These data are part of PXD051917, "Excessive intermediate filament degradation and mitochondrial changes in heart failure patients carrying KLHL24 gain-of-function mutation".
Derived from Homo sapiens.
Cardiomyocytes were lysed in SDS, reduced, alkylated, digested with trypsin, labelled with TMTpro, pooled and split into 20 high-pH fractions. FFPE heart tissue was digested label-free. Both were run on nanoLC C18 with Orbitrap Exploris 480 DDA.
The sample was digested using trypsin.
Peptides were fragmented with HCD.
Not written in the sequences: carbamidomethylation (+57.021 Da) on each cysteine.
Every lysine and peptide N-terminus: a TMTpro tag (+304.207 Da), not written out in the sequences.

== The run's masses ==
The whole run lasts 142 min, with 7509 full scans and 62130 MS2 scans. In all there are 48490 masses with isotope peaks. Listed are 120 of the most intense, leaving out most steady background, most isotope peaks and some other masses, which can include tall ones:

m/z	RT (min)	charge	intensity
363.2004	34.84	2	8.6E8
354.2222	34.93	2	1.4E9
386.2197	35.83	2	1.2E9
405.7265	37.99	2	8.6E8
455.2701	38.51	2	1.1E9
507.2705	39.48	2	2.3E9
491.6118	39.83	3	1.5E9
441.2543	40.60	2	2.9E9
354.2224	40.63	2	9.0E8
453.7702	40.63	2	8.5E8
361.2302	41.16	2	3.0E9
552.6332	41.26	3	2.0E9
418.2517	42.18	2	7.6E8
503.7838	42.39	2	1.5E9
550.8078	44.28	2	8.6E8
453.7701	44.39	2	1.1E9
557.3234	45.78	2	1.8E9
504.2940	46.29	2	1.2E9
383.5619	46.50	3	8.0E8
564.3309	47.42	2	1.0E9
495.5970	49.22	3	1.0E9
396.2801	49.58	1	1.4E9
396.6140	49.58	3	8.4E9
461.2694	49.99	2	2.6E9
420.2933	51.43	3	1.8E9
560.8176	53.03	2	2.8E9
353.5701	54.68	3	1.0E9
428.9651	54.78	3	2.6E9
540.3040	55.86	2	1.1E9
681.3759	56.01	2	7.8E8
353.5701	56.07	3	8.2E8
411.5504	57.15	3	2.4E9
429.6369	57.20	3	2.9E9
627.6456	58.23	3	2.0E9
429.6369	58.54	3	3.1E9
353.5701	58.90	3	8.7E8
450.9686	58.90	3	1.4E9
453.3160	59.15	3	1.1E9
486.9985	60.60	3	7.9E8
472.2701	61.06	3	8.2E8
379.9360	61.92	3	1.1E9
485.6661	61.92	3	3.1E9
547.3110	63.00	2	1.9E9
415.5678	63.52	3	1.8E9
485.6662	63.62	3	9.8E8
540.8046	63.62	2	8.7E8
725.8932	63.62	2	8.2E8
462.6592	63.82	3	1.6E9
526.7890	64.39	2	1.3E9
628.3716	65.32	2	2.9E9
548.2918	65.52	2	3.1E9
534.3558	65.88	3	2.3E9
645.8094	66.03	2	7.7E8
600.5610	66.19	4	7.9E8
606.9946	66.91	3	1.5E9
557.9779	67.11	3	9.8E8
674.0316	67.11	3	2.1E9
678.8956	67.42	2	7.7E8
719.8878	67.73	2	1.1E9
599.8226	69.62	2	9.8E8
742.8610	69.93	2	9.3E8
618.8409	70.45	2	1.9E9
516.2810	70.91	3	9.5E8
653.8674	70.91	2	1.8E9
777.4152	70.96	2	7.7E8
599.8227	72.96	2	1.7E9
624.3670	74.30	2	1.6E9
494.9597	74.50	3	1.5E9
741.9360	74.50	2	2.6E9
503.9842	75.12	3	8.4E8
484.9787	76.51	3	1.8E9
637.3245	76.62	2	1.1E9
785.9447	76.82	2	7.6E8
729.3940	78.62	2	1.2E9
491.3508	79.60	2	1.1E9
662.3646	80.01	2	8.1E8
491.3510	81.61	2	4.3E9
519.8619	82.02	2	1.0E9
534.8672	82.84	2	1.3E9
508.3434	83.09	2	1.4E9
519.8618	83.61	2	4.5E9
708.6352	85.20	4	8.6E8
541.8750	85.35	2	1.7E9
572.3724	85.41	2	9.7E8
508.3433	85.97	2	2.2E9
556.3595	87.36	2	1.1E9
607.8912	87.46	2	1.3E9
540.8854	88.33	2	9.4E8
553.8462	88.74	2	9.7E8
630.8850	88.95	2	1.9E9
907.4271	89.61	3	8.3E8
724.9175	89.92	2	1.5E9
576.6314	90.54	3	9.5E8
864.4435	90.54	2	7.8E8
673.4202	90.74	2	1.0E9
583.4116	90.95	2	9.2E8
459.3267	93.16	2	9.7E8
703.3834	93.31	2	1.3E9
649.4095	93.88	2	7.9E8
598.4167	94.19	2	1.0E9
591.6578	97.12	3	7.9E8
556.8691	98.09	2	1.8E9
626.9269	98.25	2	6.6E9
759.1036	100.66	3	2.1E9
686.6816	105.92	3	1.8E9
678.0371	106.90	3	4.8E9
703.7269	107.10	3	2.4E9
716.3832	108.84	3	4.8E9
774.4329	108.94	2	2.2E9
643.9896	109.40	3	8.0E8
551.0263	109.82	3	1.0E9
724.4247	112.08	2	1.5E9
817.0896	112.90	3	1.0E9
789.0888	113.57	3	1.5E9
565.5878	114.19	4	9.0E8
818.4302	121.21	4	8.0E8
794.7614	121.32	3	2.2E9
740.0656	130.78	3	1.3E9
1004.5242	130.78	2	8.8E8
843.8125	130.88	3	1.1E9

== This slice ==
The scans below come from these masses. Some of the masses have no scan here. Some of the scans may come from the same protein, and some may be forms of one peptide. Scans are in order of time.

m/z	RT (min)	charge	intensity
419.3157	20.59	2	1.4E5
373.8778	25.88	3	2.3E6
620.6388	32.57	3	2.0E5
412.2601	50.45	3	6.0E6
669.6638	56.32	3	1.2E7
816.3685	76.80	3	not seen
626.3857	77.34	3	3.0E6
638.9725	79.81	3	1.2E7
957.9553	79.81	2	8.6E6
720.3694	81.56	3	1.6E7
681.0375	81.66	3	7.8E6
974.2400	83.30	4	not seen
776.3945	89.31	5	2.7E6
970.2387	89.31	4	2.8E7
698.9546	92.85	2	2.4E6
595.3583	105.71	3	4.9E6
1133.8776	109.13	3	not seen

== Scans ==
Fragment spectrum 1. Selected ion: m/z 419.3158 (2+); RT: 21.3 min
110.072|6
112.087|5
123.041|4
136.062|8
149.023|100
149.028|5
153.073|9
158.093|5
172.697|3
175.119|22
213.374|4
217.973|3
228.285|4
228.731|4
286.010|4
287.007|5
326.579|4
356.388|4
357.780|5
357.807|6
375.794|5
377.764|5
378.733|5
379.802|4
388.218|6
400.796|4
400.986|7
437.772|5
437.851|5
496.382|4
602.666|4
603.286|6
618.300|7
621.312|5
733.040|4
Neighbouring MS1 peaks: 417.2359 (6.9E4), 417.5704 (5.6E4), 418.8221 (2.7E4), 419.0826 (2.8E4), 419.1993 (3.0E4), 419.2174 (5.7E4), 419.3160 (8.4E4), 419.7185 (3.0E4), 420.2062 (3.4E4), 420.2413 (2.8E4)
Candidate: no confident match

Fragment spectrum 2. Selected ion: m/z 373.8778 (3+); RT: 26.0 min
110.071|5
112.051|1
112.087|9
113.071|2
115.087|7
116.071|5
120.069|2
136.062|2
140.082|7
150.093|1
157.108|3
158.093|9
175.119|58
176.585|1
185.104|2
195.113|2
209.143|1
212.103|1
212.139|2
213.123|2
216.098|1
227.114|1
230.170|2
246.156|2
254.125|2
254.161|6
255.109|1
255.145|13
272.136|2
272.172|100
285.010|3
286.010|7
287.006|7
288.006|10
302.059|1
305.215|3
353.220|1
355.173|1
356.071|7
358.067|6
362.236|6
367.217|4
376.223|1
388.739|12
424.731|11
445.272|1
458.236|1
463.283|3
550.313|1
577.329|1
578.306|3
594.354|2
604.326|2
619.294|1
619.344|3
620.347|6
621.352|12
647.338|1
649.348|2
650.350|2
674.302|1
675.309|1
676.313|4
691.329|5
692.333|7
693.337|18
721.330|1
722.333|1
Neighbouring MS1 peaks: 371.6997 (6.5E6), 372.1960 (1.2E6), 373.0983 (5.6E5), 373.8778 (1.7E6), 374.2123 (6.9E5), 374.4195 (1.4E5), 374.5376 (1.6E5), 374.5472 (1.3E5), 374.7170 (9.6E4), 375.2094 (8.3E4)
Candidate: GTNRDPR, 0.85
Source protein: Pre-mRNA cleavage complex 2 protein Pcf11 (PCF11, O94913)
Peak annotations: 272.172 y(2), 175.119 y(1), 255.145 y(2)-NH3, 424.731 b(5)^2, 112.087 imm(R-NH3), 158.093 y(1)-NH3, 362.236 b(1), 254.161 y(2)-H2O, 367.217 b(4)^2, 305.215 tag ion, 463.283 b(2), 157.108 y(1)-H2O, 272.136 int(RD), 577.329 b(3), 445.272 b(2)-H2O, 216.098 int(TN)

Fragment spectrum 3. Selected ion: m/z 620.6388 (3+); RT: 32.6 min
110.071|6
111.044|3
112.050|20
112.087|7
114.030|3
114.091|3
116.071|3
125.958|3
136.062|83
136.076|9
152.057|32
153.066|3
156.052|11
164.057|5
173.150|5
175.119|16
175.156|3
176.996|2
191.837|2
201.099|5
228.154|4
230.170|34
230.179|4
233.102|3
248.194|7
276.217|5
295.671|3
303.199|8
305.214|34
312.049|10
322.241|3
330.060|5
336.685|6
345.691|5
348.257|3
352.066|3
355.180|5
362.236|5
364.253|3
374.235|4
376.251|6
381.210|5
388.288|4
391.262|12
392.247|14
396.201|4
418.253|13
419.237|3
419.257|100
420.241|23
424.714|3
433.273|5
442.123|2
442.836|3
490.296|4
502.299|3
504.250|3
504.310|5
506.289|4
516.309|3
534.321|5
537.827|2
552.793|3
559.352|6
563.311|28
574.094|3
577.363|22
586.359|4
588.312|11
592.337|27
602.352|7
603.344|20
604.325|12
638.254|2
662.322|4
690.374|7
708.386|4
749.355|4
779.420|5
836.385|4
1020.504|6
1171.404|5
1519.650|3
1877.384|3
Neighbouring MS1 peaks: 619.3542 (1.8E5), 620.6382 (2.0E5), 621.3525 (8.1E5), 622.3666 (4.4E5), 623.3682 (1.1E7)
Candidate: QSSTAASSSSSANSGAR, 0.90
Source protein: Protein shisa-2 homolog (SHISA2, Q6UWI4)
Peak annotations: 305.214 tag ion, 175.119 y(1), 690.374 b(4)-H2O, 112.087 imm(R-NH3), 433.273 b(1), 779.420 b(5), 662.322 y(7), 708.386 b(4), 836.385 y(9), 749.355 y(8), 504.250 y(5), 502.299 b(2)-H2O

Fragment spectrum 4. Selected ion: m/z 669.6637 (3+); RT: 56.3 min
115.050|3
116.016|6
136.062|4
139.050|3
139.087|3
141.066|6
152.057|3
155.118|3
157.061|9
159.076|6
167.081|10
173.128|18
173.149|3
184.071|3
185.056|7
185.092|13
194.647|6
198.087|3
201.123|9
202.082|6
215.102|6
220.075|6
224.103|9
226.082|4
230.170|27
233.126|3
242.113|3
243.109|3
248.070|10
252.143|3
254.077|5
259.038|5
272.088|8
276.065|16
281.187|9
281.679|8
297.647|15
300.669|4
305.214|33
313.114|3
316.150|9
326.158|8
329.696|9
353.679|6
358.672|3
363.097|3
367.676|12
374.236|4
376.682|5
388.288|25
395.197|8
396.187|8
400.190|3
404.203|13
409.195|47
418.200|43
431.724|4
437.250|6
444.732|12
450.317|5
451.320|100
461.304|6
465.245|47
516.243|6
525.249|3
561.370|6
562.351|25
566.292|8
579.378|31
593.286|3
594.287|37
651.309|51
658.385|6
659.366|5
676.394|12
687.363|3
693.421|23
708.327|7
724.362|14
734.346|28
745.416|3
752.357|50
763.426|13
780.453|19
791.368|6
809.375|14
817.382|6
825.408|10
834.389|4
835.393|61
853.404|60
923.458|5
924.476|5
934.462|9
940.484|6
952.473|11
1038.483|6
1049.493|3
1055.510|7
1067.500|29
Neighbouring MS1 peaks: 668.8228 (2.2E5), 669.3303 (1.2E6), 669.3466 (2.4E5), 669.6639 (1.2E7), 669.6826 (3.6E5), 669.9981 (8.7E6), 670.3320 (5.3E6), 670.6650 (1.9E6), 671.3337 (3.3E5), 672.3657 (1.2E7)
Candidate: CEGTTVDCSNQK, 0.99
Source protein: Slit homolog 2 protein (SLIT2, O94813)
Peak annotations: 451.320 y(1), 835.393 b(5)-H2O, 853.404 b(5), 651.309 b(3), 752.357 b(4), 465.245 b(1), 594.287 b(2), 305.214 tag ion, 579.378 y(2), 1067.500 b(7), 734.346 b(4)-H2O, 562.351 y(2)-NH3, 693.421 y(3), 780.453 y(4), 173.128 int(TV-CO), 276.065 int(DC), 724.362 a(4), 763.426 y(4)-NH3, 676.394 y(3)-NH3, 952.473 b(6), 825.408 a(5), 248.070 int(CS), 201.123 int(TV), 316.150 int(TVD), 934.462 b(6)-H2O, 281.679 y(2)-NH3^2, 566.292 a(2), 1055.510 y(6), 437.250 a(1), 215.102 int(VD), 561.370 y(2)-H2O, 202.082 int(SN), 159.076 int(GT), 141.066 int(GT-H2O), 1038.483 y(6)-NH3, 940.484 y(5), 220.075 int(CS-CO), 924.476 a(6), 923.458 y(5)-NH3, 363.097 int(DCS), 1049.493 b(7)-H2O, 184.071 int(SN-H2O), 243.109 int(NQ)

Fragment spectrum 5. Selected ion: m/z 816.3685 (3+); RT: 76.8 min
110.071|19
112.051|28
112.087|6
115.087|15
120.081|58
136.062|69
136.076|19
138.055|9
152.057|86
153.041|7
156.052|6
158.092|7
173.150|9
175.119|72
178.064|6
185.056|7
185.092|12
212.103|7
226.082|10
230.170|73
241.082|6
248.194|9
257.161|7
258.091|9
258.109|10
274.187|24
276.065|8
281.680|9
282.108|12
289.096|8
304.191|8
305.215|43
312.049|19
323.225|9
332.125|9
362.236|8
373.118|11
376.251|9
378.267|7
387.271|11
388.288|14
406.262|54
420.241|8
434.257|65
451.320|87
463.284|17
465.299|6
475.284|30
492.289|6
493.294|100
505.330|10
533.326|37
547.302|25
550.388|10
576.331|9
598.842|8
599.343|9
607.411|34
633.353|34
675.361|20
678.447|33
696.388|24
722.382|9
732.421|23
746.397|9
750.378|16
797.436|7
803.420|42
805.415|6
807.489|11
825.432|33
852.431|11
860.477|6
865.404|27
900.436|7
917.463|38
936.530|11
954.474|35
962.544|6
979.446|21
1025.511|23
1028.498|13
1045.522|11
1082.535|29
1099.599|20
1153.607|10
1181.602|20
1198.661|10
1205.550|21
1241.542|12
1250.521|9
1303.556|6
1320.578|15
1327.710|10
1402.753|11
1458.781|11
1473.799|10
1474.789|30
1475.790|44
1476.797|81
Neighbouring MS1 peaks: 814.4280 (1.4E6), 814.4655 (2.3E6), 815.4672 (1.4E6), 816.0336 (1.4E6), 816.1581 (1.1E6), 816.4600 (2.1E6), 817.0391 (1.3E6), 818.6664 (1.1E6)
Candidate: TSPCDNFDCQNGAQCIVR selected as M+1, 0.99
Source protein: Slit homolog 2 protein (SLIT2, O94813)
Peak annotations: 493.294 b(2), 175.119 y(1), 120.081 imm(F), 406.262 b(1), 305.215 tag ion, 803.420 y(7), 917.463 y(8), 475.284 b(2)-H2O, 865.404 b(5), 547.302 y(4), 274.187 y(2), 979.446 b(6), 1205.550 y(10), 675.361 y(5), 750.378 b(4), 1320.578 y(11), 1028.498 y(9)-NH3, 1241.542 b(8), 373.118 int(PCD), 1045.522 y(9), 387.271 y(3), 722.382 a(4), 746.397 y(6), 378.267 a(1), 900.436 y(8)-NH3, 158.092 y(1)-NH3, 257.161 y(2)-NH3, 112.087 imm(R-NH3), 465.299 a(2), 1303.556 y(11)-NH3

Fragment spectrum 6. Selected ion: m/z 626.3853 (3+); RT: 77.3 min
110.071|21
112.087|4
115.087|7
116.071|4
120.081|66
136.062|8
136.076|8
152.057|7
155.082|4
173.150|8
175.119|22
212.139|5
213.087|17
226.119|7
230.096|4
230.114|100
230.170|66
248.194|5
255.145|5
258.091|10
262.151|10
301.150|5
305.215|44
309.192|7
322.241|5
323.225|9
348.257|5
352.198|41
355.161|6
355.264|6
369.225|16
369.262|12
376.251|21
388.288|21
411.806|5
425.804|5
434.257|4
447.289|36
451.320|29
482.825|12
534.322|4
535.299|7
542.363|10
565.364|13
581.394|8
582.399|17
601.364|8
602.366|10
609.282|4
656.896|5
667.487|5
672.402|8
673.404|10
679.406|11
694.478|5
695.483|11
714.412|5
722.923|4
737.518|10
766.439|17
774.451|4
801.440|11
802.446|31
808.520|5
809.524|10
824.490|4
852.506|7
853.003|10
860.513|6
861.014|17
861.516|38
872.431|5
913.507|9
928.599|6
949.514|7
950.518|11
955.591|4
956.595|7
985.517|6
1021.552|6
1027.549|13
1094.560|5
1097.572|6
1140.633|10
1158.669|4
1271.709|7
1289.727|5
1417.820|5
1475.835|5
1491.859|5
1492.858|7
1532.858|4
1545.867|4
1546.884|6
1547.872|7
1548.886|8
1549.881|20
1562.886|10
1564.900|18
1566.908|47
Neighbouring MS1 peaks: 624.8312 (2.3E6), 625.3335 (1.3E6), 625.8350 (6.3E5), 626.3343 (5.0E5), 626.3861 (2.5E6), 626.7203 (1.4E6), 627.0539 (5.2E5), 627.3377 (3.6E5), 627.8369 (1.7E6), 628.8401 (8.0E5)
Candidate: KINFSNNK, 0.99
Source protein: Slit homolog 2 protein (SLIT2, O94813)
Peak annotations: 120.081 imm(F), 305.215 tag ion, 451.320 y(1), 766.439 y(4), 565.364 y(2), 1027.549 y(6), 482.825 b(3)^2, 369.262 b(1)^2, 679.406 y(3), 1140.633 y(7), 737.518 b(1), 913.507 y(5), 656.896 b(6)^2, 425.804 b(2)^2

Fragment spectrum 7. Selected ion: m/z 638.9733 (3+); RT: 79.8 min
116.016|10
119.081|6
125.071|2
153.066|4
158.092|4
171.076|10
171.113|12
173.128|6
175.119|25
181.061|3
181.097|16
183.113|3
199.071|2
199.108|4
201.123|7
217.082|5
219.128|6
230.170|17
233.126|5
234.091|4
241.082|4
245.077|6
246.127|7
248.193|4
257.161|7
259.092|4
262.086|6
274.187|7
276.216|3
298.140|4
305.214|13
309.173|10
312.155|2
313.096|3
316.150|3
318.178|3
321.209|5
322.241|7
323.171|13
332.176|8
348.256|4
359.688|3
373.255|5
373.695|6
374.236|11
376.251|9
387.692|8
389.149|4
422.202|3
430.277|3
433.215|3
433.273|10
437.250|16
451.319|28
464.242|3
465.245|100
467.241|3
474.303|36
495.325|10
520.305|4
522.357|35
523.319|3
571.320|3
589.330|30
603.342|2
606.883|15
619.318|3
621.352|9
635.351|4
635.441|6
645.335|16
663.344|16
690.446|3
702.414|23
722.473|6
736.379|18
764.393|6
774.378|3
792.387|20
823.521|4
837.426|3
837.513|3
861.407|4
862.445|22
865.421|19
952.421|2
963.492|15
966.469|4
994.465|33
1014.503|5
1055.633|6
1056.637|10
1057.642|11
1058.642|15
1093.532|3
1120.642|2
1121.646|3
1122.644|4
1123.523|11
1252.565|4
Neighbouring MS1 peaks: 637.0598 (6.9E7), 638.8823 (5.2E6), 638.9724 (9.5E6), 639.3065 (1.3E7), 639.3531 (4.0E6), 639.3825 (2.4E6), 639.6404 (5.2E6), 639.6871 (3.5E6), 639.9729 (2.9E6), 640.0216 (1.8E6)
Candidate: CPTECTCLDTVVR, 0.99
Source protein: Slit homolog 2 protein (SLIT2, O94813)
Peak annotations: 465.245 b(1), 474.303 y(4), 589.330 y(5), 175.119 y(1), 702.414 y(6), 862.445 y(7), 792.387 b(4), 437.250 a(1), 663.344 b(3), 645.335 b(3)-H2O, 963.492 y(8), 305.214 tag ion, 1123.523 y(9), 257.161 y(2)-NH3, 274.187 y(2), 764.393 a(4), 373.255 y(3), 1252.565 y(10), 389.149 int(CLD), 298.140 int(DTV-H2O), 635.351 a(3), 158.092 y(1)-NH3, 774.378 b(4)-H2O, 571.320 y(5)-H2O, 316.150 int(DTV), 952.421 b(5)
Likely co-fragmented peptide: QSTDEEVTSLAK (3+, m/z 639.35): 451.319 y(1), 520.305 b(2), 522.357 y(2), 621.352 b(3), 635.441 y(3), 722.473 y(4), 736.379 b(4), 823.521 y(5), 865.421 b(5), 994.465 b(6), 1093.532 b(7)

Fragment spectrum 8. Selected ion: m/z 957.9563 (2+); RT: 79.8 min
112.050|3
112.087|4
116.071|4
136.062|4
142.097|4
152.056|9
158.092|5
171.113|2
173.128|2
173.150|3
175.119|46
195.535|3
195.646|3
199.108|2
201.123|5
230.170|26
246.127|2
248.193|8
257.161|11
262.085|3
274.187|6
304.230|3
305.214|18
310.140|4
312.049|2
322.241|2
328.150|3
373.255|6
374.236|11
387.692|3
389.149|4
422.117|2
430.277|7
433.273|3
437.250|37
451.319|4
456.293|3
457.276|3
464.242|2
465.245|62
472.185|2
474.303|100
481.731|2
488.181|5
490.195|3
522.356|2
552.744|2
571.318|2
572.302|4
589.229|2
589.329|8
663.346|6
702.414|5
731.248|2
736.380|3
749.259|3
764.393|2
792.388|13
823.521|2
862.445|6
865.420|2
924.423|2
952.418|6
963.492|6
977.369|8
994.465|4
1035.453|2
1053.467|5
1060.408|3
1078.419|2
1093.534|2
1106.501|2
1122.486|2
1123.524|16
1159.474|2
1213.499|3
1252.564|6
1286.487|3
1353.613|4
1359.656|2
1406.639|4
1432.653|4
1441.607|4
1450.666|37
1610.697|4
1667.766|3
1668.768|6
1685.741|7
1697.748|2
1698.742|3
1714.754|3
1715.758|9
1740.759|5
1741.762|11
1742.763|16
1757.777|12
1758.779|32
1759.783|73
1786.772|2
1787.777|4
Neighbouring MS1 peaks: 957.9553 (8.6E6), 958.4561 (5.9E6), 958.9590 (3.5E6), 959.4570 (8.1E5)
The same neutral mass as scan 7, in a different charge state and at about the same time. The peaks in common include scan 7's y(3), y(4), y(5), y(6), y(7), y(8), y(9) and y(10).
Candidate: CPTECTCLDTVVR, 0.99
Source protein: Slit homolog 2 protein (SLIT2, O94813)
Peak annotations: 474.303 y(4), 465.245 b(1), 175.119 y(1), 1450.666 y(12), 437.250 a(1), 305.214 tag ion, 1123.524 y(9), 792.388 b(4), 257.161 y(2)-NH3, 589.329 y(5), 663.346 b(3), 963.492 y(8), 373.255 y(3), 862.445 y(7), 1252.564 y(10), 952.418 b(5), 274.187 y(2), 158.092 y(1)-NH3, 488.181 int(PTEC), 1053.467 b(6), 201.123 int(TV), 702.414 y(6), 310.140 int(PTE-H2O), 1353.613 y(11), 112.087 imm(R-NH3), 1441.607 b(9), 572.302 y(5)-NH3, 1432.653 y(12)-H2O, 389.149 int(CLD), 328.150 int(PTE), 1213.499 b(7), 456.293 y(4)-H2O, 262.085 int(CT), 490.195 int(TCLD), 749.259 int(PTECTC), 457.276 y(4)-NH3, 589.229 int(PTECT), 173.128 int(TV-CO), 1106.501 y(9)-NH3, 171.113 int(PT-CO), 199.108 int(PT), 422.117 int(CTC), 764.393 a(4), 924.423 a(5), 571.318 y(5)-H2O, 1035.453 b(6)-H2O

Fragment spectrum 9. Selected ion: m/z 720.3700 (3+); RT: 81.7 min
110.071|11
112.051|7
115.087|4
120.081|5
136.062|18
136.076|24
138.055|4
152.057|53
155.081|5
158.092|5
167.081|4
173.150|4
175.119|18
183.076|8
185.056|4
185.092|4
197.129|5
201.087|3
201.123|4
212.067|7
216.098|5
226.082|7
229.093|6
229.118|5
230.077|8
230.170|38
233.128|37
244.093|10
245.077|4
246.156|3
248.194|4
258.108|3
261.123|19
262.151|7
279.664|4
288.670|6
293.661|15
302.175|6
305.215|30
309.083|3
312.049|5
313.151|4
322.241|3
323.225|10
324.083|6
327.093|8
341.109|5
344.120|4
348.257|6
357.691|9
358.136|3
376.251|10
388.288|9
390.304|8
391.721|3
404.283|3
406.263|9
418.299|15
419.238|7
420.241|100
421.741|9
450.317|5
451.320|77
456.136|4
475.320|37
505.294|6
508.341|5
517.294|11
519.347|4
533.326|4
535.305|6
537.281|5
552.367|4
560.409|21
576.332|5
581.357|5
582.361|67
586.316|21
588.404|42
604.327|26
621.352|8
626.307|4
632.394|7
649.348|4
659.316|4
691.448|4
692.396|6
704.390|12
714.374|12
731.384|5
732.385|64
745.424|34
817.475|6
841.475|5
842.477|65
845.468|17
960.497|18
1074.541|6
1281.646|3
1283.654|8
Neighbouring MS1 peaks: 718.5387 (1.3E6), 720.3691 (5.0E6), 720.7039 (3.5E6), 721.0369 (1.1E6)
Candidate: DPSQIDNNEPYMK, 0.99
Source protein: Eukaryotic translation initiation factor 3 subunit I (EIF3I, Q13347)
Peak annotations: 420.241 b(1), 451.320 y(1), 582.361 y(2), 842.477 y(4), 732.385 b(4), 233.128 int(PY-CO), 745.424 y(3), 305.215 tag ion, 604.327 b(3), 136.076 imm(Y), 586.316 b(3)-H2O, 261.123 int(PY), 960.497 b(6), 845.468 b(5), 704.390 a(4), 517.294 b(2), 244.093 int(NE), 421.741 y(4)^2, 230.077 int(DN), 226.082 int(NE-H2O), 229.093 int(NN), 817.475 a(5), 1074.541 b(7), 576.332 a(3), 229.118 int(ID), 216.098 int(SQ), 185.092 int(PS), 313.151 int(PSQ), 201.123 int(ID-CO), 167.081 int(PS-H2O), 344.120 int(DNN), 358.136 int(NNE)

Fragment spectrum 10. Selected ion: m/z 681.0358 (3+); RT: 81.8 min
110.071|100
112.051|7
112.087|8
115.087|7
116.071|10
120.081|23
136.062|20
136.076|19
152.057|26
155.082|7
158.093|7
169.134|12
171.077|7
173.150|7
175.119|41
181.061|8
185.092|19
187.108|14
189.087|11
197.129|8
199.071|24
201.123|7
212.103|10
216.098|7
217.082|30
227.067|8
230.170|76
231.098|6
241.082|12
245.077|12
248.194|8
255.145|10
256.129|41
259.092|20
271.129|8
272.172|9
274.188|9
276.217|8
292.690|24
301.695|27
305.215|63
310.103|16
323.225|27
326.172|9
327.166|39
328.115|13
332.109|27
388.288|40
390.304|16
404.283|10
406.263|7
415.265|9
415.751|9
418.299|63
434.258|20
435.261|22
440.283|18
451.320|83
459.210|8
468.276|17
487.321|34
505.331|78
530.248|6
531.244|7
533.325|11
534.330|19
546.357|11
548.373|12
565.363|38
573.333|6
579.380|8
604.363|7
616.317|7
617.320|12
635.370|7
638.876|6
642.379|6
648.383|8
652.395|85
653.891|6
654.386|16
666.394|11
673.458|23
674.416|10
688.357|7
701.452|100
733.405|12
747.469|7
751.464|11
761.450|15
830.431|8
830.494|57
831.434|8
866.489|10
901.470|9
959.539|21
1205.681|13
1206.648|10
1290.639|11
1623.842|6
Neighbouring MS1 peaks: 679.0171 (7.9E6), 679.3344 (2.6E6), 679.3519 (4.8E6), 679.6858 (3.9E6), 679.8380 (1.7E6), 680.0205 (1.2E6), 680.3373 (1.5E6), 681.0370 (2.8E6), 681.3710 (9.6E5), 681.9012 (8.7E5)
Candidate: ISPVEESEDVSNK, 0.99
Source protein: Syndecan-4 (SDC4, P31431)
Peak annotations: 701.452 b(4), 652.395 y(3), 451.320 y(1), 505.331 b(2), 418.299 b(1), 305.215 tag ion, 830.494 b(5), 565.363 y(2), 487.321 b(2)-H2O, 332.109 int(SED), 673.458 a(4), 959.539 b(6), 390.304 a(1), 751.464 y(4), 1290.639 b(9), 866.489 y(5), 326.172 int(PVE), 635.370 y(3)-NH3

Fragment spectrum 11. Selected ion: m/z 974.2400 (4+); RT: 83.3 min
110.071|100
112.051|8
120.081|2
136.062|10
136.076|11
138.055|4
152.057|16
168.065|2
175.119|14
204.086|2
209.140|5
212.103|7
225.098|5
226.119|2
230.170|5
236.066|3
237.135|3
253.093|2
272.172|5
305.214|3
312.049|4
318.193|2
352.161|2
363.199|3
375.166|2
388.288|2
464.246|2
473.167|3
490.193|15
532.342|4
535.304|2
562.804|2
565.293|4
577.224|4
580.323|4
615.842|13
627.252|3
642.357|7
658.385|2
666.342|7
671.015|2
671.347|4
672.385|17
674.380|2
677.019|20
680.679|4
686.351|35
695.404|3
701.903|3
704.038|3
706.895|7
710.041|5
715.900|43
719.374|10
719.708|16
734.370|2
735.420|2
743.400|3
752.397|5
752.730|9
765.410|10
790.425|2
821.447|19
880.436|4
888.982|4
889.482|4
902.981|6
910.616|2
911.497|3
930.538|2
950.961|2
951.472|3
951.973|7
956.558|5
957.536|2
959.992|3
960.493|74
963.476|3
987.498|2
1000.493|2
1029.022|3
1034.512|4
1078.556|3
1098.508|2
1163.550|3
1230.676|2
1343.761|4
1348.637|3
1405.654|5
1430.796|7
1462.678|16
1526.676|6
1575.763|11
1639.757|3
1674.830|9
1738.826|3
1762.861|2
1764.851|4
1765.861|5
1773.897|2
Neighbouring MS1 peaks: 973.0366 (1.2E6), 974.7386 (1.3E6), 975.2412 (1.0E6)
Candidate: TERPVNSAALSPNYDHVVLGGGQEAM[Oxidation]DVTTTSTR, 0.99
Source protein: Eukaryotic translation initiation factor 3 subunit I (EIF3I, Q13347)
Peak annotations: 110.071 imm(H), 960.493 b(15)^2, 715.900 b(11)^2, 686.351 b(16)^3, 821.447 b(13)^2, 672.385 b(10)^2, 719.708 b(17)^3 iso1, 1462.678 y(15)-CH4SO, 490.193 int(PNYD), 175.119 y(1), 615.842 b(9)^2, 136.076 imm(Y), 1575.763 y(16)-CH4SO, 719.374 b(17)^3, 765.410 y(7), 1674.830 y(17)-CH4SO, 752.730 b(18)^3 iso1, 1430.796 b(11), 212.103 int(PN), 951.973 b(15)-NH3^2, 666.342 y(6), 706.895 b(11)-H2O^2, 902.981 b(14)^2, 1526.676 y(15), 225.098 int(DH-CO), 209.140 int(HV-CO), 752.397 b(18)^3, 1405.654 y(14)-CH4SO, 565.293 y(5), 1034.512 y(10)-CH4SO, 1343.761 b(10), 580.323 b(8)^2, 880.436 y(8), 1639.757 y(16), 1029.022 b(16)^2, 1163.550 y(11)-CH4SO, 963.476 y(9)-CH4SO, 237.135 int(HV), 305.214 tag ion, 1078.556 b(17)^2, 1738.826 y(17), 1348.637 y(13)-CH4SO, 363.199 y(3), 627.252 int(PNYDH), 375.166 int(PNY), 464.246 y(4), 1230.676 b(9), 1098.508 y(10), 1773.897 y(18)-CH4SO, 352.161 int(DHV), 674.380 b(3)-NH3, 535.304 b(2), 253.093 int(DH)

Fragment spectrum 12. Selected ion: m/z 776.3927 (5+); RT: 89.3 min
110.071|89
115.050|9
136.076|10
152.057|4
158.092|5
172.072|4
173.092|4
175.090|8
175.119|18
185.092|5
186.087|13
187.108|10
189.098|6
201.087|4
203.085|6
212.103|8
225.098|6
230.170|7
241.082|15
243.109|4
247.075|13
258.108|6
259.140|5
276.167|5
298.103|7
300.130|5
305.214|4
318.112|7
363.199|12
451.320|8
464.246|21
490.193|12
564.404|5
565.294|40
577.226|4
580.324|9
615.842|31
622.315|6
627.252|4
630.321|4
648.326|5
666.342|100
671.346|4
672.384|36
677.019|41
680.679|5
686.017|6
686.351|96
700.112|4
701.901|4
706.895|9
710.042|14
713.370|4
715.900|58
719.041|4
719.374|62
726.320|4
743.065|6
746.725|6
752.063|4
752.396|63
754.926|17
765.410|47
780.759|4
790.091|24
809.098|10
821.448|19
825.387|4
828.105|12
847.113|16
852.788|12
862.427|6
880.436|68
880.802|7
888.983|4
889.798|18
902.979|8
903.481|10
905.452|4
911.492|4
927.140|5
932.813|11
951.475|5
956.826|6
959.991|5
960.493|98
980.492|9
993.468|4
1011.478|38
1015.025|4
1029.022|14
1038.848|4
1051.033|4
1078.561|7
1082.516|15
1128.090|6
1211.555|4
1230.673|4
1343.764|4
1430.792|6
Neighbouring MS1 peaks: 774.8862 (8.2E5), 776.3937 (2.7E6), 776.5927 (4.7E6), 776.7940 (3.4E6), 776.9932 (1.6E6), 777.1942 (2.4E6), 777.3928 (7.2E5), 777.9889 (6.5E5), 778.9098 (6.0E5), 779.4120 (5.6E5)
Against scan 11, this peptide measures about 16.00 Da lighter. Shared peaks include scan 11's b(18)^3, y(1), y(3), y(4), y(5), y(6), y(7) and y(8). Moved by the same mass: scan 11's y(10) to 1082.516.
Candidate: TERPVNSAALSPNYDHVVLGGGQEAMDVTTTSTR, 0.99
Source protein: Eukaryotic translation initiation factor 3 subunit I (EIF3I, Q13347)
Peak annotations: 666.342 y(6), 960.493 b(15)^2, 686.351 b(16)^3, 110.071 imm(H), 880.436 y(8), 752.396 b(18)^3, 719.374 b(17)^3, 715.900 b(11)^2, 765.410 y(7), 565.294 y(5), 1011.478 y(9), 672.384 b(10)^2, 615.842 b(9)^2, 790.091 b(19)^3, 464.246 y(4), 821.448 b(13)^2, 889.798 b(23)^3, 175.119 y(1), 847.113 b(22)^3, 1082.516 y(10), 1029.022 b(16)^2, 247.075 int(MD), 186.087 int(GQ), 828.105 b(21)^3, 363.199 y(3), 490.193 int(PNYD), 932.813 b(24)^3, 809.098 b(20)^3, 136.076 imm(Y), 903.481 b(14)^2 iso1, 115.050 int(GG), 580.324 b(8)^2, 706.895 b(11)-H2O^2, 902.979 b(14)^2, 175.090 int(AM-CO), 212.103 int(PN), 1078.561 b(17)^2, 318.112 int(AMD), 1430.792 b(11), 258.108 int(QE), 203.085 int(AM), 1128.090 b(18)^2, 862.427 y(8)-H2O, 259.140 y(2)-NH3, 276.167 y(2), 648.326 y(6)-H2O, 185.092 int(SP), 158.092 y(1)-NH3, 300.130 int(GGGQ), 243.109 int(GGQ), 1211.555 y(11), 305.214 tag ion, 201.087 int(EA), 172.072 int(GGG), 627.252 int(PNYDH), 993.468 y(9)-H2O, 726.320 int(PNYDHV), 1230.673 b(9), 1343.764 b(10), 173.092 int(EA-CO)

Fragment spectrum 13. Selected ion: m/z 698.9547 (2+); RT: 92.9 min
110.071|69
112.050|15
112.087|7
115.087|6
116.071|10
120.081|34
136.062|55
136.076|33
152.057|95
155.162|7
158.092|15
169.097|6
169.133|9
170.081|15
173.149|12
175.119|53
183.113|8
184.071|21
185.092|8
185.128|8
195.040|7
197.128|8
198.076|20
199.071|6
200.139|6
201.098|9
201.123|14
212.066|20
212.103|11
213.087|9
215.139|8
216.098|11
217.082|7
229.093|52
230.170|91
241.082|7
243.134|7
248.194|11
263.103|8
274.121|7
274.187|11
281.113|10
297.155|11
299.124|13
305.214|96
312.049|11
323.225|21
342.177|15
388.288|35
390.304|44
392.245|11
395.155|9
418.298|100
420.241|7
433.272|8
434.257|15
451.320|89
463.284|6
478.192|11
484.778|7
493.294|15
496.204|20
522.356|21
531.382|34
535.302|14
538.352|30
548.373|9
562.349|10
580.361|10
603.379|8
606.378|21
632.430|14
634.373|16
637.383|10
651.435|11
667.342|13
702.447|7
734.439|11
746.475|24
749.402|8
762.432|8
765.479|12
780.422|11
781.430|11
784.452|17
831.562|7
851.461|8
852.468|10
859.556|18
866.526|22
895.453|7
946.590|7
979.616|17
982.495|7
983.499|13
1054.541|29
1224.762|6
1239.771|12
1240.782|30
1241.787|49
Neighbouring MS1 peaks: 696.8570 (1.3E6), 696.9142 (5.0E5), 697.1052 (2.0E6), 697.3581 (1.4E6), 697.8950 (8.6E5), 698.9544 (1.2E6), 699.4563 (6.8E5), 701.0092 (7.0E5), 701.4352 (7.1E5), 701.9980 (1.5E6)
Candidate: IITNLSK, 0.90 / ILTNLSK, 0.10
Source protein: Slit homolog 2 protein (SLIT2, O94813) (or a close relative)
Peak annotations, assuming the first: 418.298 b(1), 305.214 tag ion, 451.320 y(1), 390.304 a(1), 531.382 b(2), 538.352 y(2), 746.475 b(4), 866.526 y(5), 859.556 b(5), 979.616 y(6), 632.430 b(3), 765.479 y(4), 651.435 y(3), 946.590 b(6), 831.562 a(5)

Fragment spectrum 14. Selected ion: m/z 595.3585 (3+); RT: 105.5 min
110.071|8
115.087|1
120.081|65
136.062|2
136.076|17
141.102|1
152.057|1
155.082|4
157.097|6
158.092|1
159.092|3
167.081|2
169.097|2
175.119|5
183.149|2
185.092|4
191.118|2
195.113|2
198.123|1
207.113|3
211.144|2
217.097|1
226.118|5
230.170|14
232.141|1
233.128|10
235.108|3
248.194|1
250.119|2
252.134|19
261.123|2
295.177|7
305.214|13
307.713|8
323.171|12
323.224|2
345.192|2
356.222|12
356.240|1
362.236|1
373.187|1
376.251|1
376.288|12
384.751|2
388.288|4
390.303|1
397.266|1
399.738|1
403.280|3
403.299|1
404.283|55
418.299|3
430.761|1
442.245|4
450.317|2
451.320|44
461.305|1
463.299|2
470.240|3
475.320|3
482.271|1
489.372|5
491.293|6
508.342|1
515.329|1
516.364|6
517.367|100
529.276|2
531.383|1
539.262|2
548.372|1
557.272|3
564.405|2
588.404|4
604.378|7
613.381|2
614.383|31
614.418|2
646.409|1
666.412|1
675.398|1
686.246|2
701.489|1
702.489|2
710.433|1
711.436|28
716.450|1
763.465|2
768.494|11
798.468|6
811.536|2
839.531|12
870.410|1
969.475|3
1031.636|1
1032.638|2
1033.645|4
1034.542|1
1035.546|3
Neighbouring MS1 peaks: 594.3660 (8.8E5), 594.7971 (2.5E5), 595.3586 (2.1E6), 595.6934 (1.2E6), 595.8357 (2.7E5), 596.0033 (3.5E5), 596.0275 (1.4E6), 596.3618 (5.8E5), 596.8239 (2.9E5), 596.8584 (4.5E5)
Candidate: VIPPGAFSPYK, 0.99
Source protein: Slit homolog 2 protein (SLIT2, O94813)
Peak annotations: 517.367 b(2), 120.081 imm(F), 404.283 b(1), 451.320 y(1), 614.383 y(2), 711.436 y(3), 252.134 int(PPG), 136.076 imm(Y), 305.214 tag ion, 323.171 int(PPGA), 356.222 y(3)^2, 839.531 b(6), 376.288 a(1), 768.494 b(5), 233.128 int(PY-CO), 798.468 y(4), 157.097 int(SP-CO), 226.118 int(PGA), 489.372 a(2), 185.092 int(SP), 155.082 int(PG), 235.108 int(FS), 470.240 int(PPGAF), 207.113 int(FS-CO), 557.272 int(PPGAFS), 811.536 a(6), 211.144 int(IP), 195.113 int(PP), 183.149 int(IP-CO), 167.081 int(SP-H2O), 261.123 int(PY), 614.418 b(3), 399.738 y(4)^2, 217.097 int(FS-H2O), 373.187 int(PGAF)

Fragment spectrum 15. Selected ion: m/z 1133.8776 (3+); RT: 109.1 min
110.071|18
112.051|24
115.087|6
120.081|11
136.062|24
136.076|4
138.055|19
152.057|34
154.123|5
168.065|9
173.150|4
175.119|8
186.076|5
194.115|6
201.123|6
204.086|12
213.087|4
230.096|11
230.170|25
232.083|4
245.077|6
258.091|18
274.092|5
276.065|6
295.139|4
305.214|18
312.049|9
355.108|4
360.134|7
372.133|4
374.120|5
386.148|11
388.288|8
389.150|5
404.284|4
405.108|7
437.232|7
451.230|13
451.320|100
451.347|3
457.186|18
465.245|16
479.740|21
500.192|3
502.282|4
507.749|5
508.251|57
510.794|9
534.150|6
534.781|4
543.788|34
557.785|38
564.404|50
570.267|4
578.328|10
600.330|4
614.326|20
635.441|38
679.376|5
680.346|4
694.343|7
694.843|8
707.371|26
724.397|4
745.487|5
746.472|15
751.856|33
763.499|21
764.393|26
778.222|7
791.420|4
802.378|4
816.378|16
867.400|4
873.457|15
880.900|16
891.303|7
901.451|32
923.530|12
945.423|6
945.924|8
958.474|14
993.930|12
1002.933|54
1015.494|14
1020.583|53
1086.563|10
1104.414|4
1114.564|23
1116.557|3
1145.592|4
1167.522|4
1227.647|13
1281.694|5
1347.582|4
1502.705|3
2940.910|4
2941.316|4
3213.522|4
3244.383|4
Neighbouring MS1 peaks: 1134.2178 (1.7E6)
Candidate: CLEGHGGVLCDEEEDLFNPCQAIK selected as M+1, 0.70 / CLEGHGGVLCDEEEDLFN[Deamidated]PCQAIK, 0.25
Source protein: Slit homolog 2 protein (SLIT2, O94813)
Peak annotations, assuming the first: 451.320 y(1), 508.251 b(7)^2, 1002.933 b(15)^2, 1020.583 y(6), 564.404 y(2), 557.785 b(8)^2, 635.441 y(3), 751.856 b(11)^2, 901.451 b(5), 707.371 b(3), 764.393 b(4), 1114.564 b(8), 479.740 b(6)^2, 763.499 y(4), 614.326 b(9)^2, 305.214 tag ion, 110.071 imm(H), 457.186 int(PCQA), 258.091 int(PC), 880.900 b(13)^2, 465.245 b(1), 816.378 b(12)^2, 873.457 a(5), 746.472 y(4)-NH3, 958.474 b(6), 1015.494 b(7), 451.230 b(5)^2, 1227.647 b(9), 923.530 y(5), 993.930 b(15)-H2O^2, 120.081 imm(F), 386.148 int(PCQ), 230.096 int(PC-CO), 578.328 b(2), 1086.563 a(8), 510.794 y(6)^2, 694.843 b(10)^2 iso1, 945.924 b(14)^2 iso1, 360.134 int(CQA), 694.343 b(10)^2, 405.108 int(CDE), 534.150 int(CDEE), 245.077 int(DE), 276.065 int(CD), 945.423 b(14)^2, 389.150 int(LCD), 745.487 y(4)-H2O, 679.376 a(3), 1281.694 y(8), 374.120 int(DEE), 570.267 int(PCQAI), 372.133 int(NPC), 502.282 y(6)-NH3^2, 500.192 int(NPCQ), 1502.705 b(11)

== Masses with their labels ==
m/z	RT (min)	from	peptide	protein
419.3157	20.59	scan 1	not assigned	-
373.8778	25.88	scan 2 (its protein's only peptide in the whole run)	GTNRDPR	PCF11 (rests on one peptide)
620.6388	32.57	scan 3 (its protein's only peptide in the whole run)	QSSTAASSSSSANSGAR	SHISA2 (rests on one peptide)
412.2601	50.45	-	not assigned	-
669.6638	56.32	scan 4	CEGTTVDCSNQK	SLIT2
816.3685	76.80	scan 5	TSPCDNFDCQNGAQCIVR selected as M+1	SLIT2
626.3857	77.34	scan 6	KINFSNNK	SLIT2
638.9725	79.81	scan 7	CPTECTCLDTVVR	SLIT2
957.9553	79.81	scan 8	CPTECTCLDTVVR	SLIT2
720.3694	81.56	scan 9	DPSQIDNNEPYMK	EIF3I
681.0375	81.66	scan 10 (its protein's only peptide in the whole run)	ISPVEESEDVSNK	SDC4 (rests on one peptide)
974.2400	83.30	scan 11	TERPVNSAALSPNYDHVVLGGGQEAM[Oxidation]DVTTTSTR	EIF3I
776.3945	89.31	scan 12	TERPVNSAALSPNYDHVVLGGGQEAMDVTTTSTR	EIF3I
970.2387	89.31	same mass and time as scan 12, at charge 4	TERPVNSAALSPNYDHVVLGGGQEAMDVTTTSTR	EIF3I
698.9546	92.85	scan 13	IITNLSK	SLIT2 (or a close relative)
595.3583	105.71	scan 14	VIPPGAFSPYK	SLIT2
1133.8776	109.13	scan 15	CLEGHGGVLCDEEEDLFNPCQAIK selected as M+1 (uncertain)	SLIT2

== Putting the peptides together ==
- Scans 4, 5, 6, 7, 8, 13, 14 and 15: 7 peptides of Slit homolog 2 protein (SLIT2, O94813). These scans cover residues 314-324, 512-523, 562-569, 727-739, 1122-1139, 1263-1269 and 1397-1420 of its 1529 residues. 1 of the peptides could also come from a close relative.
- Scans 9, 11 and 12: 2 peptides of Eukaryotic translation initiation factor 3 subunit I (EIF3I, Q13347). These scans cover residues 129-141 and 228-261 of its 325 residues.